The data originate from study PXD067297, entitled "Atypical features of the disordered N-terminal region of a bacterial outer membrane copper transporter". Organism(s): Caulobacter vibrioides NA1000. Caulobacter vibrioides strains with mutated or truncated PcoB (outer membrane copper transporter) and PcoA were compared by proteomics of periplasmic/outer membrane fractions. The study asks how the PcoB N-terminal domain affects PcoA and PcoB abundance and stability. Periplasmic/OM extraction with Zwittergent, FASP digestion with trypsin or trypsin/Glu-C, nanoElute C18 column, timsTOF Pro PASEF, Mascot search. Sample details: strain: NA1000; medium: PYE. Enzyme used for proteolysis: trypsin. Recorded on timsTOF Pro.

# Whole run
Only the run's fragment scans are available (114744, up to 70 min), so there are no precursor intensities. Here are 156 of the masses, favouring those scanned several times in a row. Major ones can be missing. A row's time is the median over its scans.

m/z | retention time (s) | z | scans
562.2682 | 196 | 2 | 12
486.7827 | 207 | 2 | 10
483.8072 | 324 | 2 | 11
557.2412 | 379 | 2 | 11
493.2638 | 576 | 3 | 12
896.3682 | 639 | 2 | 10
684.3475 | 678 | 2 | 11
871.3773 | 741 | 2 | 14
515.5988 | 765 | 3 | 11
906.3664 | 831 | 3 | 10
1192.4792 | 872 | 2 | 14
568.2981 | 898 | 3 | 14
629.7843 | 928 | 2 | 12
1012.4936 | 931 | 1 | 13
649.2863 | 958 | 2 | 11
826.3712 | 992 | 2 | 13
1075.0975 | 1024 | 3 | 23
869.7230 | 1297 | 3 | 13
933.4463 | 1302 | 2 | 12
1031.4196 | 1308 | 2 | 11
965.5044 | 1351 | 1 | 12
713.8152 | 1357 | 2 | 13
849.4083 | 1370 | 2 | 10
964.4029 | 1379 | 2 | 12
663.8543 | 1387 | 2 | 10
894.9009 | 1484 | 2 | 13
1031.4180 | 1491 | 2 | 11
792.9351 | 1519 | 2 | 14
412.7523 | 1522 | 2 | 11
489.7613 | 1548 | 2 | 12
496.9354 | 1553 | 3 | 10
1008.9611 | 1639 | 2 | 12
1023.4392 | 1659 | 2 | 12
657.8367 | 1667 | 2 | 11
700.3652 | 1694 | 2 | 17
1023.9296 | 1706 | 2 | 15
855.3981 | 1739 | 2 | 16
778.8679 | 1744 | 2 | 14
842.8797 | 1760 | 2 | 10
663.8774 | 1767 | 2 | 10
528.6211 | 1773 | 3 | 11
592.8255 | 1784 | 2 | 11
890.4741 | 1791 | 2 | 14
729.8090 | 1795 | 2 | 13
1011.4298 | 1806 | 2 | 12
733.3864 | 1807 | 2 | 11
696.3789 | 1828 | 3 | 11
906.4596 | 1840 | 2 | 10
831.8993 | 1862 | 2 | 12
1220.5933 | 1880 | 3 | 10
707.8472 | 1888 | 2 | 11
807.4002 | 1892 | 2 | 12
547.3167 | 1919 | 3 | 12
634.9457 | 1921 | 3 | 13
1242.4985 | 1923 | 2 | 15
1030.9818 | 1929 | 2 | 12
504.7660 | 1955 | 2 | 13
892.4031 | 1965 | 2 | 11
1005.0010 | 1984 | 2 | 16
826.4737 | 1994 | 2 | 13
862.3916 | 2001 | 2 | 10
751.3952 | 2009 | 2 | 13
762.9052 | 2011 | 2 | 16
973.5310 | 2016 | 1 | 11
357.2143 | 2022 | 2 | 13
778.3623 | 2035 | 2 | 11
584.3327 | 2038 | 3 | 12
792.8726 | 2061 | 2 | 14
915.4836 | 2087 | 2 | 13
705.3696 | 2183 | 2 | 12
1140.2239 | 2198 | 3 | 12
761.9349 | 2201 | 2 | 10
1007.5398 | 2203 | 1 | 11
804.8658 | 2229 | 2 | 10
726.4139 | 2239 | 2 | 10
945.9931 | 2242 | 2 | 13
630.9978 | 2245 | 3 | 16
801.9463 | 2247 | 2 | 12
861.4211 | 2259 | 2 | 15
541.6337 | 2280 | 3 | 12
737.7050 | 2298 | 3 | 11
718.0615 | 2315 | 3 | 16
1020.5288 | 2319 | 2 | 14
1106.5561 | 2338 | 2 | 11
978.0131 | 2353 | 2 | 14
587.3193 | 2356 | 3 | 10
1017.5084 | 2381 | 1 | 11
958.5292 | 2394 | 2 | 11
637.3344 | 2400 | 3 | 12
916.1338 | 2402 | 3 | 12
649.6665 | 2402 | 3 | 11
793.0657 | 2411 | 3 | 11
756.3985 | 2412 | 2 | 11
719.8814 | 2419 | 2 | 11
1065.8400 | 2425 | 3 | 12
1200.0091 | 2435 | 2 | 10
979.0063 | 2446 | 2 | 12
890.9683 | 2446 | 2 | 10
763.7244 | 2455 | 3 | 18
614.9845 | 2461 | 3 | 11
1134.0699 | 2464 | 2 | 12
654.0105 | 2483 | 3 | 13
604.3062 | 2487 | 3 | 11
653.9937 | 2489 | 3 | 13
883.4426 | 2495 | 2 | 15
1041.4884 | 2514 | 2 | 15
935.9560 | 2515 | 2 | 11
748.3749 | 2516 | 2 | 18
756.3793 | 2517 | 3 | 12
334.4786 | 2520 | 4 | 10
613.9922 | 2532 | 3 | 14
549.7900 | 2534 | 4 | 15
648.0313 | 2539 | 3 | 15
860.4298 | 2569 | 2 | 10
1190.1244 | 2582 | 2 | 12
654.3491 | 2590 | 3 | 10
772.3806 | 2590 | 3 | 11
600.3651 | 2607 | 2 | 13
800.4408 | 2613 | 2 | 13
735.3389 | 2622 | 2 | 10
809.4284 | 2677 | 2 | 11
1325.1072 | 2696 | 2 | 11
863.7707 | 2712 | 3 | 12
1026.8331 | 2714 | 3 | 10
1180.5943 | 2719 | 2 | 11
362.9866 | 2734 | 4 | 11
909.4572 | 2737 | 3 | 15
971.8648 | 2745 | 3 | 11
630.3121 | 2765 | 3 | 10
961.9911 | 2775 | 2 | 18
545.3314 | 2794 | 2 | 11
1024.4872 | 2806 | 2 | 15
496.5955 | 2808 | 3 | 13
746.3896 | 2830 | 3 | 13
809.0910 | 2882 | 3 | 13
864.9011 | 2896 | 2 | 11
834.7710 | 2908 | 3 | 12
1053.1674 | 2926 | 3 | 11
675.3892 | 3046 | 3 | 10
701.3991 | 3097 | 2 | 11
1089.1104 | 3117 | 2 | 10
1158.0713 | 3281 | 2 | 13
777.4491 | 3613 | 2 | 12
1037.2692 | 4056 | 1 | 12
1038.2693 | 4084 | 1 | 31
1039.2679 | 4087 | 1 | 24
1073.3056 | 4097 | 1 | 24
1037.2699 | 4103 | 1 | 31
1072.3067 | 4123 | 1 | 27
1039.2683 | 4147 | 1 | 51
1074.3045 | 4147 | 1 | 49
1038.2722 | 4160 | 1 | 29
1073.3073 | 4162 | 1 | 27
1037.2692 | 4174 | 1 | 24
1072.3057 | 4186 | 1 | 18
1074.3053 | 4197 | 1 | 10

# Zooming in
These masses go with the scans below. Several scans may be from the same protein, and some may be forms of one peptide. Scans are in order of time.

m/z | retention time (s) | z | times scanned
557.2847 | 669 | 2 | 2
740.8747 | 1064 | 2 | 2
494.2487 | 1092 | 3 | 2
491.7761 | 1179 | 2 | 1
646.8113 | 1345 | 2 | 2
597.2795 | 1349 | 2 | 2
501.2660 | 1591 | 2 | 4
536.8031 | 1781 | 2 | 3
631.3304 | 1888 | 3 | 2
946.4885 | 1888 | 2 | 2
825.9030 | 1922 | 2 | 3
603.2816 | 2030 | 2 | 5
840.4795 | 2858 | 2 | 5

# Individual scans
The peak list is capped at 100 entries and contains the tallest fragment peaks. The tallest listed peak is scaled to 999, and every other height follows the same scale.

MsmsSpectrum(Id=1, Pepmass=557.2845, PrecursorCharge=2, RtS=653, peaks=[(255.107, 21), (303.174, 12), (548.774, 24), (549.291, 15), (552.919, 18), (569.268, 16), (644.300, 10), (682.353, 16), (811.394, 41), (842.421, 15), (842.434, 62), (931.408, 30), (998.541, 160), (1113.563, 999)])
Peak labels: 303.174 y2 +QR, 842.434 y7, 998.541 y8 +R, 569.268 b5, 682.353 b6 +I, 811.394 b7 +E, 255.107 b2-NH3, 548.774 precursor-NH3(2+), 1113.563 precursor
Proposed peptide: DRPAEIEQR [confident]
Source protein: Probable multidrug resistance protein NorM (norM, P58163)

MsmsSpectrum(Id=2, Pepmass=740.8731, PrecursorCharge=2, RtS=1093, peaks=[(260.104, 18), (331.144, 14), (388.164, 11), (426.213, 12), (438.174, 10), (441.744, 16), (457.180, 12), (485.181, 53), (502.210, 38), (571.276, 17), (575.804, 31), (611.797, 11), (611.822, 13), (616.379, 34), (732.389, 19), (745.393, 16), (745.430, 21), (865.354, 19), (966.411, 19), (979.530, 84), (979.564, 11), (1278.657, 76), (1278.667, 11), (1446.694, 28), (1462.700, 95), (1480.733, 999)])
Peak labels: 616.379 y6, 745.430 y7 +E, 441.744 y8(2+) +H, 979.530 y9 +P, 575.804 y11(2+) +GN, 1278.657 y13 +GA, 260.104 b3 +AMG, 331.144 b4 +A, 388.164 b5 +G, 502.210 b6 +N, 865.354 b9 +PHE, 966.411 b10 +T, 485.181 b6-NH3, 1480.733 precursor
Proposed peptide: AMGAGNPHETGAVLR [confident]
Source protein: Probable multidrug resistance protein NorM (norM, P58163)

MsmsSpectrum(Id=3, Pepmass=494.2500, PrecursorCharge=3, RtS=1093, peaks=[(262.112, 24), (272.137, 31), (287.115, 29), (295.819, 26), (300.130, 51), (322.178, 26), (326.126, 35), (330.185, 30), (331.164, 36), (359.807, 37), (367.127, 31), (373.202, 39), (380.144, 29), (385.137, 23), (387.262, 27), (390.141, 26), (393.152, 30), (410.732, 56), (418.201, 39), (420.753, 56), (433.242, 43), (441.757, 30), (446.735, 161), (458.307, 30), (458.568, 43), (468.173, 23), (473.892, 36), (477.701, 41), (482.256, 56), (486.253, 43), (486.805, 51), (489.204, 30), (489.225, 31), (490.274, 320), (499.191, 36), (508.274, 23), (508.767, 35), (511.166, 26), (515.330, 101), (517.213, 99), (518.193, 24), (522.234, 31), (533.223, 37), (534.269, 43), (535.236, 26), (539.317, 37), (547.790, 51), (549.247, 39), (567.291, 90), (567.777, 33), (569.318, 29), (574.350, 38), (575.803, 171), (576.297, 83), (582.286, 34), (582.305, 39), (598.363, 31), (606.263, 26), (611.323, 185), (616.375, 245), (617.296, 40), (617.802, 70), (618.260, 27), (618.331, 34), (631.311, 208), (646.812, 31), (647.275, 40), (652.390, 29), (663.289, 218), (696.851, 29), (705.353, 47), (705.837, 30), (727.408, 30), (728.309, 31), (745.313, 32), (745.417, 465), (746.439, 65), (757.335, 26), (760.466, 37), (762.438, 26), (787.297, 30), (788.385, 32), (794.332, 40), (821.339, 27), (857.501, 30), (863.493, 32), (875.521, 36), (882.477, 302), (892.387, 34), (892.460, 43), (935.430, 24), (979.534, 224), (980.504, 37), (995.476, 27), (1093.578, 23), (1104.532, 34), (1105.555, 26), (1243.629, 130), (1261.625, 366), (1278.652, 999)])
The same neutral mass as scan 2, in a different charge state and at about the same time. Shared peaks include that scan's y6, y7, y9, y11(2+) and y13.
Peak labels: 458.307 y4, 515.330 y5 +G, 616.375 y6 +T, 745.417 y7 +E, 882.477 y8 +H, 979.534 y9 +P, 490.274 y9(2+), 1093.578 y10 +N, 575.803 y11(2+) +G, 611.323 y12(2+) +A, 1278.652 y13 +G, 705.353 y14(2+) +M, 598.363 y6-H2O, 727.408 y7-H2O, 567.291 y11-NH3(2+), 1261.625 y13-NH3, 631.311 y13-NH3(2+), 696.851 y14-NH3(2+), 300.130 GAGN internal, 522.234 PHETG internal
Proposed peptide: AMGAGNPHETGAVLR [confident]
Source protein: Probable multidrug resistance protein NorM (norM, P58163)

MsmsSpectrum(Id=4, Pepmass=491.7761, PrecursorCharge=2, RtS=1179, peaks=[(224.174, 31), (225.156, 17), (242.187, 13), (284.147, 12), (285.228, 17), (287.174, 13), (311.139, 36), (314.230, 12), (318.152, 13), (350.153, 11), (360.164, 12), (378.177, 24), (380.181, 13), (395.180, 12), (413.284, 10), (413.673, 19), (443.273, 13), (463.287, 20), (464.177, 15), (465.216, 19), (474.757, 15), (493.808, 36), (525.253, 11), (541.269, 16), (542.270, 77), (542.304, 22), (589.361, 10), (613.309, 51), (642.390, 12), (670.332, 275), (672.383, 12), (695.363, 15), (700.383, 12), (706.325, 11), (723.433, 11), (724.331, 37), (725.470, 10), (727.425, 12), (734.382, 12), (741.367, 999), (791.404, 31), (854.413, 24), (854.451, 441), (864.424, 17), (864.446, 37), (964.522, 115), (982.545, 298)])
Peak labels: 542.270 y4, 613.309 y5 +A, 670.332 y6 +G, 741.367 y7 +A, 854.451 y8 +L, 242.187 b2 +KL, 378.177 y3-NH3, 224.174 b2-H2O, 225.156 b2-NH3, 734.382 b7-NH3, 791.404 b8-NH3, 285.228 a3, 982.545 precursor, 311.139 FY internal
Proposed peptide: KLAGAFYGR [confident]
Source protein: Ubiquinol-cytochrome C reductase chaperone (CCNA_01429, A0A0H3C9C4)

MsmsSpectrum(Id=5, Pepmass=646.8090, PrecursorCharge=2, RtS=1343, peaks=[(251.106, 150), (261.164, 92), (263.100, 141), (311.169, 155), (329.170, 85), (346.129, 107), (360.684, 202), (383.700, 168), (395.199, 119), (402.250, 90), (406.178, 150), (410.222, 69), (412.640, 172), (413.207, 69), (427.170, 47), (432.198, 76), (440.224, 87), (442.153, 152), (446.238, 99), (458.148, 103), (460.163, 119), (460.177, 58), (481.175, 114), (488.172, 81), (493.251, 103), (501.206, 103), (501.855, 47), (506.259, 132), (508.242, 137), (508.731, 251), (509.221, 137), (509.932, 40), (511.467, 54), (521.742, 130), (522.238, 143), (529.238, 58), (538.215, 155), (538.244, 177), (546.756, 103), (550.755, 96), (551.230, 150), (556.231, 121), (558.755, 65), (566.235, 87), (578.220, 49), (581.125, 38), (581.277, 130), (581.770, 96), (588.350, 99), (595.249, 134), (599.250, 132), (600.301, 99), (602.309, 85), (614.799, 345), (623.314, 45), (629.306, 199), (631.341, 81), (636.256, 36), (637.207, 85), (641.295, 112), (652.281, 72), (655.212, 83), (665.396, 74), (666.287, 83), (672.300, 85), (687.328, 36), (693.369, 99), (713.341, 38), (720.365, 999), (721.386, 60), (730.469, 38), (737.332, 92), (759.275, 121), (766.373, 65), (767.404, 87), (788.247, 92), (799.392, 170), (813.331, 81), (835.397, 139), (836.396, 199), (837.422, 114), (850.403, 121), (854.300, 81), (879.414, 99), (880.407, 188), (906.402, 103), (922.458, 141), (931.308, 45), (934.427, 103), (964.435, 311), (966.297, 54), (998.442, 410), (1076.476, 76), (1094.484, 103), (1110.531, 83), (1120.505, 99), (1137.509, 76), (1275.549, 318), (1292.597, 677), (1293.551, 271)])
Peak labels: no ion series assigned
Proposed peptide: none found

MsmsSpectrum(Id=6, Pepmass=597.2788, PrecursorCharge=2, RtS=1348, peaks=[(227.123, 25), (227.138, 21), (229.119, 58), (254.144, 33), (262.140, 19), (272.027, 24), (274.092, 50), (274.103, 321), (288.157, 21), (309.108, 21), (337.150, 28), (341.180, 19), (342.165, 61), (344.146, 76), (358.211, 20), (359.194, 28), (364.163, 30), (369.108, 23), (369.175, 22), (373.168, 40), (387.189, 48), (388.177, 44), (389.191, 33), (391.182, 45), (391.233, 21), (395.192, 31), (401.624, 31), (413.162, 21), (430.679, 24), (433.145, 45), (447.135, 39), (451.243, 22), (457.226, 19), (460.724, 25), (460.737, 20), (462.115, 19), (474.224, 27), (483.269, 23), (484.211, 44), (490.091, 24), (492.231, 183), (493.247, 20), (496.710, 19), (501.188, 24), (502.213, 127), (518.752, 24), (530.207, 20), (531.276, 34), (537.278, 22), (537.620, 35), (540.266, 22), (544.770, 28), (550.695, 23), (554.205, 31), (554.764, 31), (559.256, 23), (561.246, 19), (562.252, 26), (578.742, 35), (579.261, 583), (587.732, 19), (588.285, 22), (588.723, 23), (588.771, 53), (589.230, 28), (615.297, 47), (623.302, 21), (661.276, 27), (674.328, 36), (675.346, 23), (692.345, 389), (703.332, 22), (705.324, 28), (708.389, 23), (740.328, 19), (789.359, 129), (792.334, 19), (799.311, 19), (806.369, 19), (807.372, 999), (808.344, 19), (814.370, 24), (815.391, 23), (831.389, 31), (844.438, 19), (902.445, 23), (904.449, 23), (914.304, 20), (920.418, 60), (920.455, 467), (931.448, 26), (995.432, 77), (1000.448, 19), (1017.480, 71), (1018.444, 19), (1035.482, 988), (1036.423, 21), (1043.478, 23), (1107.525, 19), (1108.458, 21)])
Peak labels: 262.140 y2 +DK, 391.182 y3 +E, 492.231 y4 +T, 579.261 y5 +S, 692.345 y6 +L, 807.372 y7 +D, 920.455 y8 +L, 1035.482 y9 +D, 274.103 b3 +SAD, 387.189 b4 +L, 502.213 b5 +D, 615.297 b6 +L, 373.168 y3-H2O, 561.246 y5-H2O, 674.328 y6-H2O, 789.359 y7-H2O, 902.445 y8-H2O, 1017.480 y9-H2O, 369.175 b4-H2O, 359.194 a4, 588.771 precursor-NH3(2+), 229.119 DL internal, 344.146 DLD internal, 457.226 DLDL internal
Proposed peptide: SADLDLSTEDK [confident]
Source protein: Nucleoside permease nupC (CCNA_02171, A0A0H3C8D8)

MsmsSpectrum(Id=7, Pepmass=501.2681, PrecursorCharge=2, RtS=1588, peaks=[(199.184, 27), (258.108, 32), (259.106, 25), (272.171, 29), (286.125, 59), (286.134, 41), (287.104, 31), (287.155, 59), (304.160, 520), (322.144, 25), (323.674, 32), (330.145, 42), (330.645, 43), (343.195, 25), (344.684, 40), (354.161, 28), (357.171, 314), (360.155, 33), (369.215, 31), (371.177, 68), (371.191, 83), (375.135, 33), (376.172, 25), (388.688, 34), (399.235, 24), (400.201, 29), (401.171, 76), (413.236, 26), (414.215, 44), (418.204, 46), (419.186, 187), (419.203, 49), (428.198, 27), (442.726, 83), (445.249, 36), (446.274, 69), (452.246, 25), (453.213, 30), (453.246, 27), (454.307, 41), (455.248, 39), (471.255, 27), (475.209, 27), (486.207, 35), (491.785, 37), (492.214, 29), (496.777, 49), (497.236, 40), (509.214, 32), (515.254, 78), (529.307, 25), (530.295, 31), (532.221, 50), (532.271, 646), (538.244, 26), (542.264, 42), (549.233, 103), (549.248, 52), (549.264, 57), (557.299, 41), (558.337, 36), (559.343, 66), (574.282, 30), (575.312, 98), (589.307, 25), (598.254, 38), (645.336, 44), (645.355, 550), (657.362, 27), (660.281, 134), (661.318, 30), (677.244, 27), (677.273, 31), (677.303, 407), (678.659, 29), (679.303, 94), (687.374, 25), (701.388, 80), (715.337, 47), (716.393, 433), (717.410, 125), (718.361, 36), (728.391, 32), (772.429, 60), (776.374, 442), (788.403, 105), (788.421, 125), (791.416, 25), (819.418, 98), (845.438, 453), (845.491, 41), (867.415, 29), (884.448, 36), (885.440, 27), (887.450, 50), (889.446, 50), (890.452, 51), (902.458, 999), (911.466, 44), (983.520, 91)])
Peak labels: 304.160 y2 +ER, 419.186 y3 +D, 532.271 y4 +L, 645.355 y5 +L, 716.393 y6 +A, 845.438 y7 +E, 902.458 y8 +G, 357.171 b4, 401.171 y3-H2O, 414.215 y7-H2O(2+), 884.448 y8-H2O, 885.440 y8-NH3, 442.726 y8-H2O(2+), 452.246 b5-H2O, 258.108 GEA internal, 371.191 GEAL internal, 413.236 ALLD internal
Proposed peptide: VGEALLDER [confident]
Source protein: Nucleoside permease nupC (CCNA_02171, A0A0H3C8D8)
Looks chimeric with: VLTELNGVR (2+, m/z 500.79): 445.249 y4, 558.337 y5, 687.374 y6, 788.421 y7

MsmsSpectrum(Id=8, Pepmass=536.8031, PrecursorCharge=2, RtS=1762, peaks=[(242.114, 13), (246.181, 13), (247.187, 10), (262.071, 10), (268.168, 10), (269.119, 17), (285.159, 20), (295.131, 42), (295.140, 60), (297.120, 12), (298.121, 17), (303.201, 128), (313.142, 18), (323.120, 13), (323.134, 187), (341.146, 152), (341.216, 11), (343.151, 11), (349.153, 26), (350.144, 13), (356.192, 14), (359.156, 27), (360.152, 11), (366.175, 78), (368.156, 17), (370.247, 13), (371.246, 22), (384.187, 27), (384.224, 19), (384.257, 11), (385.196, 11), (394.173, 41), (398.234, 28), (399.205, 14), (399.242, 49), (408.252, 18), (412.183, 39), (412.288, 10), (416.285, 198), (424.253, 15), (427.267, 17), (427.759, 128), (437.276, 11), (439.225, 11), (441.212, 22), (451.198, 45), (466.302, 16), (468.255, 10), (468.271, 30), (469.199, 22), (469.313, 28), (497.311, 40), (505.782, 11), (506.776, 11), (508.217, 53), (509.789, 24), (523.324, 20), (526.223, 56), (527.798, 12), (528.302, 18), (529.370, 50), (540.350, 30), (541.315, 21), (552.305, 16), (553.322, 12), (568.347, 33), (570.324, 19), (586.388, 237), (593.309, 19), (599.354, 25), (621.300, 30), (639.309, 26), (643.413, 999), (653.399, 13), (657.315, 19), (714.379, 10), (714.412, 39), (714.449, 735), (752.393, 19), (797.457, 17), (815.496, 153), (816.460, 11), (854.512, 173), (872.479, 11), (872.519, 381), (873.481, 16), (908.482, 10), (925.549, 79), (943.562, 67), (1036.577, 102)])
Peak labels: 246.181 y2 +VK, 303.201 y3 +G, 416.285 y4 +L, 529.370 y5 +L, 586.388 y6 +G, 643.413 y7 +G, 714.449 y8 +A, 815.496 y9 +T, 408.252 y9(2+), 872.519 y10 +G, 943.562 y11 +A, 359.156 b4, 657.315 b8, 854.512 y10-H2O, 427.759 y10-H2O(2+), 925.549 y11-H2O, 341.146 b4-H2O, 412.183 b5-H2O, 469.199 b6-H2O, 526.223 b7-H2O, 639.309 b8-H2O, 752.393 b9-H2O, 908.482 b11-H2O, 527.798 precursor-H2O(2+), 341.216 GGLL internal
Proposed peptide: EAGTAGGLLGVK [confident]
Source protein: Nucleoside permease nupC (CCNA_02171, A0A0H3C8D8)

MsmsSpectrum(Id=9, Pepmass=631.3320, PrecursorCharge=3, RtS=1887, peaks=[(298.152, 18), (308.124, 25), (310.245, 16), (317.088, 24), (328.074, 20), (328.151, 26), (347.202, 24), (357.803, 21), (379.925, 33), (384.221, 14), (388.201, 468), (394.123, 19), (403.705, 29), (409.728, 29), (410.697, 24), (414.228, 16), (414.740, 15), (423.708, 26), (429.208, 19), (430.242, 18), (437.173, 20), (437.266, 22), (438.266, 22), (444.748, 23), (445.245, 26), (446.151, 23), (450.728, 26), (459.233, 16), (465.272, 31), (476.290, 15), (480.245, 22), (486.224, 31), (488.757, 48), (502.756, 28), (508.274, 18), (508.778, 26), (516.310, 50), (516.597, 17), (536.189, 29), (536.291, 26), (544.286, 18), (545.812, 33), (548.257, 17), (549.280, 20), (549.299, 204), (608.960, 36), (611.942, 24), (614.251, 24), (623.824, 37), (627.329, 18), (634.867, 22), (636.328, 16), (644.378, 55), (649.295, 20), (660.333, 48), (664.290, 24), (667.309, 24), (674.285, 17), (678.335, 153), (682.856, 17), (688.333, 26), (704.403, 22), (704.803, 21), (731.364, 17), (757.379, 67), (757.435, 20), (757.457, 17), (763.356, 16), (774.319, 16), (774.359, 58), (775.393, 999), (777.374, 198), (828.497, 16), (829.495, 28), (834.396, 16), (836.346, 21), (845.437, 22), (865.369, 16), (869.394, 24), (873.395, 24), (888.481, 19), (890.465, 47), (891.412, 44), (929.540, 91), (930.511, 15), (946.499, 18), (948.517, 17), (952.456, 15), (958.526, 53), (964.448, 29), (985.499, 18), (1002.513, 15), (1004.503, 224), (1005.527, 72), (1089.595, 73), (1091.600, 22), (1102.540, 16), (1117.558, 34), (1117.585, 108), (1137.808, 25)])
Peak labels: 347.202 y3 +ATR, 549.299 y5 +TT, 678.335 y6 +E, 775.393 y7 +P, 388.201 y7(2+), 888.481 y8 +L, 444.748 y8(2+), 1002.513 y10 +GG, 476.290 b4, 777.374 b7 +DDA, 890.465 b8 +I, 1004.503 b10 +GG, 502.756 b10(2+), 1117.585 b11 +L, 430.242 y4-H2O, 660.333 y6-H2O, 757.379 y7-H2O, 985.499 y10-NH3, 688.333 b6-H2O, 1089.595 a11, 328.151 PET internal, 394.123 YDD internal, 445.245 y8(2+) isotope
Proposed peptide: LKAYDDAIGGLPETTATR [fairly confident]
Source protein: Ubiquinol-cytochrome C reductase chaperone (CCNA_01429, A0A0H3C9C4)

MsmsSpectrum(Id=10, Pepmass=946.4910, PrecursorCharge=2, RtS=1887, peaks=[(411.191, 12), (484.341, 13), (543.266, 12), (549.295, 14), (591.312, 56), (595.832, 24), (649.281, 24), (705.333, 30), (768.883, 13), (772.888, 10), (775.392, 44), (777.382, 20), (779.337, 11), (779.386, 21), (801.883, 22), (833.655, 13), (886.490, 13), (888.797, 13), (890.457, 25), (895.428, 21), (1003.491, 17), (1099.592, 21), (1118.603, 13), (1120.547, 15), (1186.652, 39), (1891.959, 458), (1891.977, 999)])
The same neutral mass as scan 9, at another charge and at about the same time. Recurring here: scan 9's b7, b8, y5 and y7.
Peak labels: 549.295 y5, 775.392 y7 +PE, 1186.652 y12, 591.312 b5, 777.382 b7 +DA, 890.457 b8 +I, 1099.592 b11-H2O, 1891.977 precursor
Proposed peptide: LKAYDDAIGGLPETTATR [fairly confident]
Source protein: Ubiquinol-cytochrome C reductase chaperone (CCNA_01429, A0A0H3C9C4)

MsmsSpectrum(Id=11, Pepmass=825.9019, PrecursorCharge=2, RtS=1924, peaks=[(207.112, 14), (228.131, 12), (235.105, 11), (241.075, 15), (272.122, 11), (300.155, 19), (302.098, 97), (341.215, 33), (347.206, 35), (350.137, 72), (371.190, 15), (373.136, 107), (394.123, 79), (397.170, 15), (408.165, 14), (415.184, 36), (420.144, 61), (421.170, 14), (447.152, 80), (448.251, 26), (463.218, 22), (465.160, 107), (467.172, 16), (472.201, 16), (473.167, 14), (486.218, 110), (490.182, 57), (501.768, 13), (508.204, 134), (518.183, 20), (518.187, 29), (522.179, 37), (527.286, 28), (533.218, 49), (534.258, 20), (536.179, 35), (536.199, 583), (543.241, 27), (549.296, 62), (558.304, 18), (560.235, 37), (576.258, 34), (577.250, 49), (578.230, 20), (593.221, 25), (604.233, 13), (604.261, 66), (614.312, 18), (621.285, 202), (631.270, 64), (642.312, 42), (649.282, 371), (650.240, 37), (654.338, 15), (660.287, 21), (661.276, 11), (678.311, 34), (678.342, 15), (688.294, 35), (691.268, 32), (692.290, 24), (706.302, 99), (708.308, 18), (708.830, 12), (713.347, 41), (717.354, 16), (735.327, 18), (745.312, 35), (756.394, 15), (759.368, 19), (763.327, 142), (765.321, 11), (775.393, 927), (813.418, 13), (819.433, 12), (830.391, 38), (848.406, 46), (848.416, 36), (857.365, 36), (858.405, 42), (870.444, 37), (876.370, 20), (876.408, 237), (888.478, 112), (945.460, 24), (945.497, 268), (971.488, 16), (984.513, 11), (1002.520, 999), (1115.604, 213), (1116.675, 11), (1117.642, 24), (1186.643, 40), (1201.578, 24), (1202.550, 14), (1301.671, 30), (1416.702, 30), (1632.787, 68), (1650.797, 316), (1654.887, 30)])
Against scan 10, this peptide measures about 241.18 Da lighter. Shared peaks include that scan's y5, y7 and y12. Moved by the same mass: scan 10's b5 to 350.137 (b3 here), b7 to 536.199 (b5 here), b8 to 649.282 (b6 here).
Peak labels: 347.206 y3 +ATR, 448.251 y4 +T, 549.296 y5 +T, 678.342 y6 +E, 775.393 y7 +P, 888.478 y8 +L, 945.497 y9 +G, 1002.520 y10 +G, 501.768 y10(2+), 1115.604 y11 +I, 558.304 y11(2+), 1186.643 y12 +A, 1301.671 y13 +D, 1416.702 y14 +D, 235.105 b2 +AY, 350.137 b3 +D, 465.160 b4 +D, 536.199 b5 +A, 649.282 b6 +I, 706.302 b7 +G, 763.327 b8 +G, 876.408 b9 +L, 984.513 y10-H2O, 447.152 b4-H2O, 518.187 b5-H2O, 631.270 b6-H2O, 688.294 b7-H2O, 745.312 b8-H2O, 858.405 b9-H2O, 207.112 a2, 508.204 a5, 621.285 a6, 678.311 a7, 735.327 a8, 848.416 a9, 1650.797 precursor, 300.155 DAI internal, 302.098 DDA internal, 341.215 IGGL internal, 394.123 YDD internal, 415.184 DDAI internal
Proposed peptide: AYDDAIGGLPETTATR [confident]
Source protein: Ubiquinol-cytochrome C reductase chaperone (CCNA_01429, A0A0H3C9C4)

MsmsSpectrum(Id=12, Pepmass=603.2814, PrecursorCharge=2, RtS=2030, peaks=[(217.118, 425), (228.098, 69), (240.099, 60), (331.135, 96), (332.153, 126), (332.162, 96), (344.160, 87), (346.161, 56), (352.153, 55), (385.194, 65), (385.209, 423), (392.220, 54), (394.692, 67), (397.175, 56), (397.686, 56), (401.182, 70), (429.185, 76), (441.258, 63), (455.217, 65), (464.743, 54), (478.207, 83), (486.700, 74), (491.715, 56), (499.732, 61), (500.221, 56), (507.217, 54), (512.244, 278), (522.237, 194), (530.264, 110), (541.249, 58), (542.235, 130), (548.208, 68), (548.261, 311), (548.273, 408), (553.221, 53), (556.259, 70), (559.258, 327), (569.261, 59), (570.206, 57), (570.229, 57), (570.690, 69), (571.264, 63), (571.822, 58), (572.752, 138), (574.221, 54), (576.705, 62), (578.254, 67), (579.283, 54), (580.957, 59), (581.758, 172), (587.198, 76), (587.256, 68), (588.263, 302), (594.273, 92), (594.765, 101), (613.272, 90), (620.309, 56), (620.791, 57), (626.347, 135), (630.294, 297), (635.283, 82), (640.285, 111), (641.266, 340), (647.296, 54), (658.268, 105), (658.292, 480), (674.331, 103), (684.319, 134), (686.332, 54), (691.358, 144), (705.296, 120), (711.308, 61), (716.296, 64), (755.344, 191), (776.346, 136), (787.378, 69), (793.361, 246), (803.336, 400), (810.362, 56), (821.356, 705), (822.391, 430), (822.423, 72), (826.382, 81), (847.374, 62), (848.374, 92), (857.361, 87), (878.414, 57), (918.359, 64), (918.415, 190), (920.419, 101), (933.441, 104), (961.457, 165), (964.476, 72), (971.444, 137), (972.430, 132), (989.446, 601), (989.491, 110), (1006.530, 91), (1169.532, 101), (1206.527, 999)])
Peak labels: 217.118 y2 +PT, 385.209 y4 +PA, 548.273 y5 +Y, 344.160 b4, 401.182 b5 +G, 587.256 b6 +W, 658.292 b7 +A, 821.356 b8 +Y, 918.415 b9 +P, 989.446 b10 +A, 530.264 y5-H2O, 787.378 y7-H2O, 570.229 b6-NH3, 640.285 b7-H2O, 641.266 b7-NH3, 803.336 b8-H2O, 971.444 b10-H2O, 972.430 b10-NH3, 793.361 a8, 961.457 a10, 594.273 precursor-H2O(2+), 594.765 precursor-NH3(2+), 332.162 AYP internal, 478.207 GWAY internal
Proposed peptide: SGAQGWAYPAPT [confident]
Source protein: Superoxide dismutase (CCNA_03672, A0A0H3CDZ7)

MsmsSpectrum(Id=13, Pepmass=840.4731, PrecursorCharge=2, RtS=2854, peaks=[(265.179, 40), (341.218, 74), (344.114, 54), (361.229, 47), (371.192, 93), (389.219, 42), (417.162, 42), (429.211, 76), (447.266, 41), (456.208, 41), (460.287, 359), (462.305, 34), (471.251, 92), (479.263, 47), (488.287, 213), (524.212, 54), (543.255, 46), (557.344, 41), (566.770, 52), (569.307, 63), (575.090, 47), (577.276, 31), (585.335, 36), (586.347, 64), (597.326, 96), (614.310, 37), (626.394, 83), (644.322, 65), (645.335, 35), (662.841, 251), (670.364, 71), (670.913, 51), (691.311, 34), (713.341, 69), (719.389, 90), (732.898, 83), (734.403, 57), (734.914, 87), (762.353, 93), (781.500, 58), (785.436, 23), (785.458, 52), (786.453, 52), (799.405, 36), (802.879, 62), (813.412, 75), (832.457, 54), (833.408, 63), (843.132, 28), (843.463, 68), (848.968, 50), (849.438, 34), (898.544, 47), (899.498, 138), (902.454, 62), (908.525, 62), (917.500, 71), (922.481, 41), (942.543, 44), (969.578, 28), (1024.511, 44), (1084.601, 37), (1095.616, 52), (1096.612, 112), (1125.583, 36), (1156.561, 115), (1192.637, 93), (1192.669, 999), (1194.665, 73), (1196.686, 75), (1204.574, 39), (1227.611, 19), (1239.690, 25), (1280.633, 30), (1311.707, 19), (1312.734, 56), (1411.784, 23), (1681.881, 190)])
Peak labels: 785.458 y7, 899.498 y9 +GG, 1095.616 y11 +PV, 1192.669 y12 +P, 670.364 y13(2+) +F, 734.403 y15(2+) +GA, 341.218 b4, 488.287 b5 +F, 585.335 b6 +P, 557.344 a6, 389.219 LGAF internal
Proposed peptide: VLGAFPPVGGEPLSIAR [fairly confident]
Source protein: Nucleoside permease nupC (CCNA_02171, A0A0H3C8D8)

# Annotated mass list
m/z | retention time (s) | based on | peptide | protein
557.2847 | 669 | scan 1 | DRPAEIEQR | norM
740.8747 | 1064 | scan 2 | AMGAGNPHETGAVLR | norM
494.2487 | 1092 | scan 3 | AMGAGNPHETGAVLR | norM
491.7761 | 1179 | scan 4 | KLAGAFYGR | Ubiquinol-cytochrome C reductase chaperone (A0A0H3C9C4)
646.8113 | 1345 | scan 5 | unlabelled | -
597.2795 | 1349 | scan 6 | SADLDLSTEDK | Nucleoside permease nupC (A0A0H3C8D8)
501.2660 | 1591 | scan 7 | VGEALLDER | Nucleoside permease nupC (A0A0H3C8D8)
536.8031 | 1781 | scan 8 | EAGTAGGLLGVK | Nucleoside permease nupC (A0A0H3C8D8)
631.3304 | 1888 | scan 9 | LKAYDDAIGGLPETTATR | Ubiquinol-cytochrome C reductase chaperone (A0A0H3C9C4)
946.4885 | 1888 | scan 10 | LKAYDDAIGGLPETTATR | Ubiquinol-cytochrome C reductase chaperone (A0A0H3C9C4)
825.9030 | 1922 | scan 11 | AYDDAIGGLPETTATR | Ubiquinol-cytochrome C reductase chaperone (A0A0H3C9C4)
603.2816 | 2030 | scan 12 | SGAQGWAYPAPT | Superoxide dismutase (A0A0H3CDZ7)
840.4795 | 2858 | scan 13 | VLGAFPPVGGEPLSIAR | Nucleoside permease nupC (A0A0H3C8D8)

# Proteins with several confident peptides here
- Scans 1, 2 and 3: 2 peptides of Probable multidrug resistance protein NorM (norM, P58163). These scans cover residues 96-110 and 251-259 of its 471 residues.
- Scans 4, 9, 10 and 11: 3 peptides of Ubiquinol-cytochrome C reductase chaperone (CCNA_01429, A0A0H3C9C4). These scans cover residues 102-128 of its 176 residues.
- Scans 6, 7, 8 and 13: 4 peptides of Nucleoside permease nupC (CCNA_02171, A0A0H3C8D8). These scans cover residues 239-249, 289-305, 324-335 and 350-358 of its 426 residues.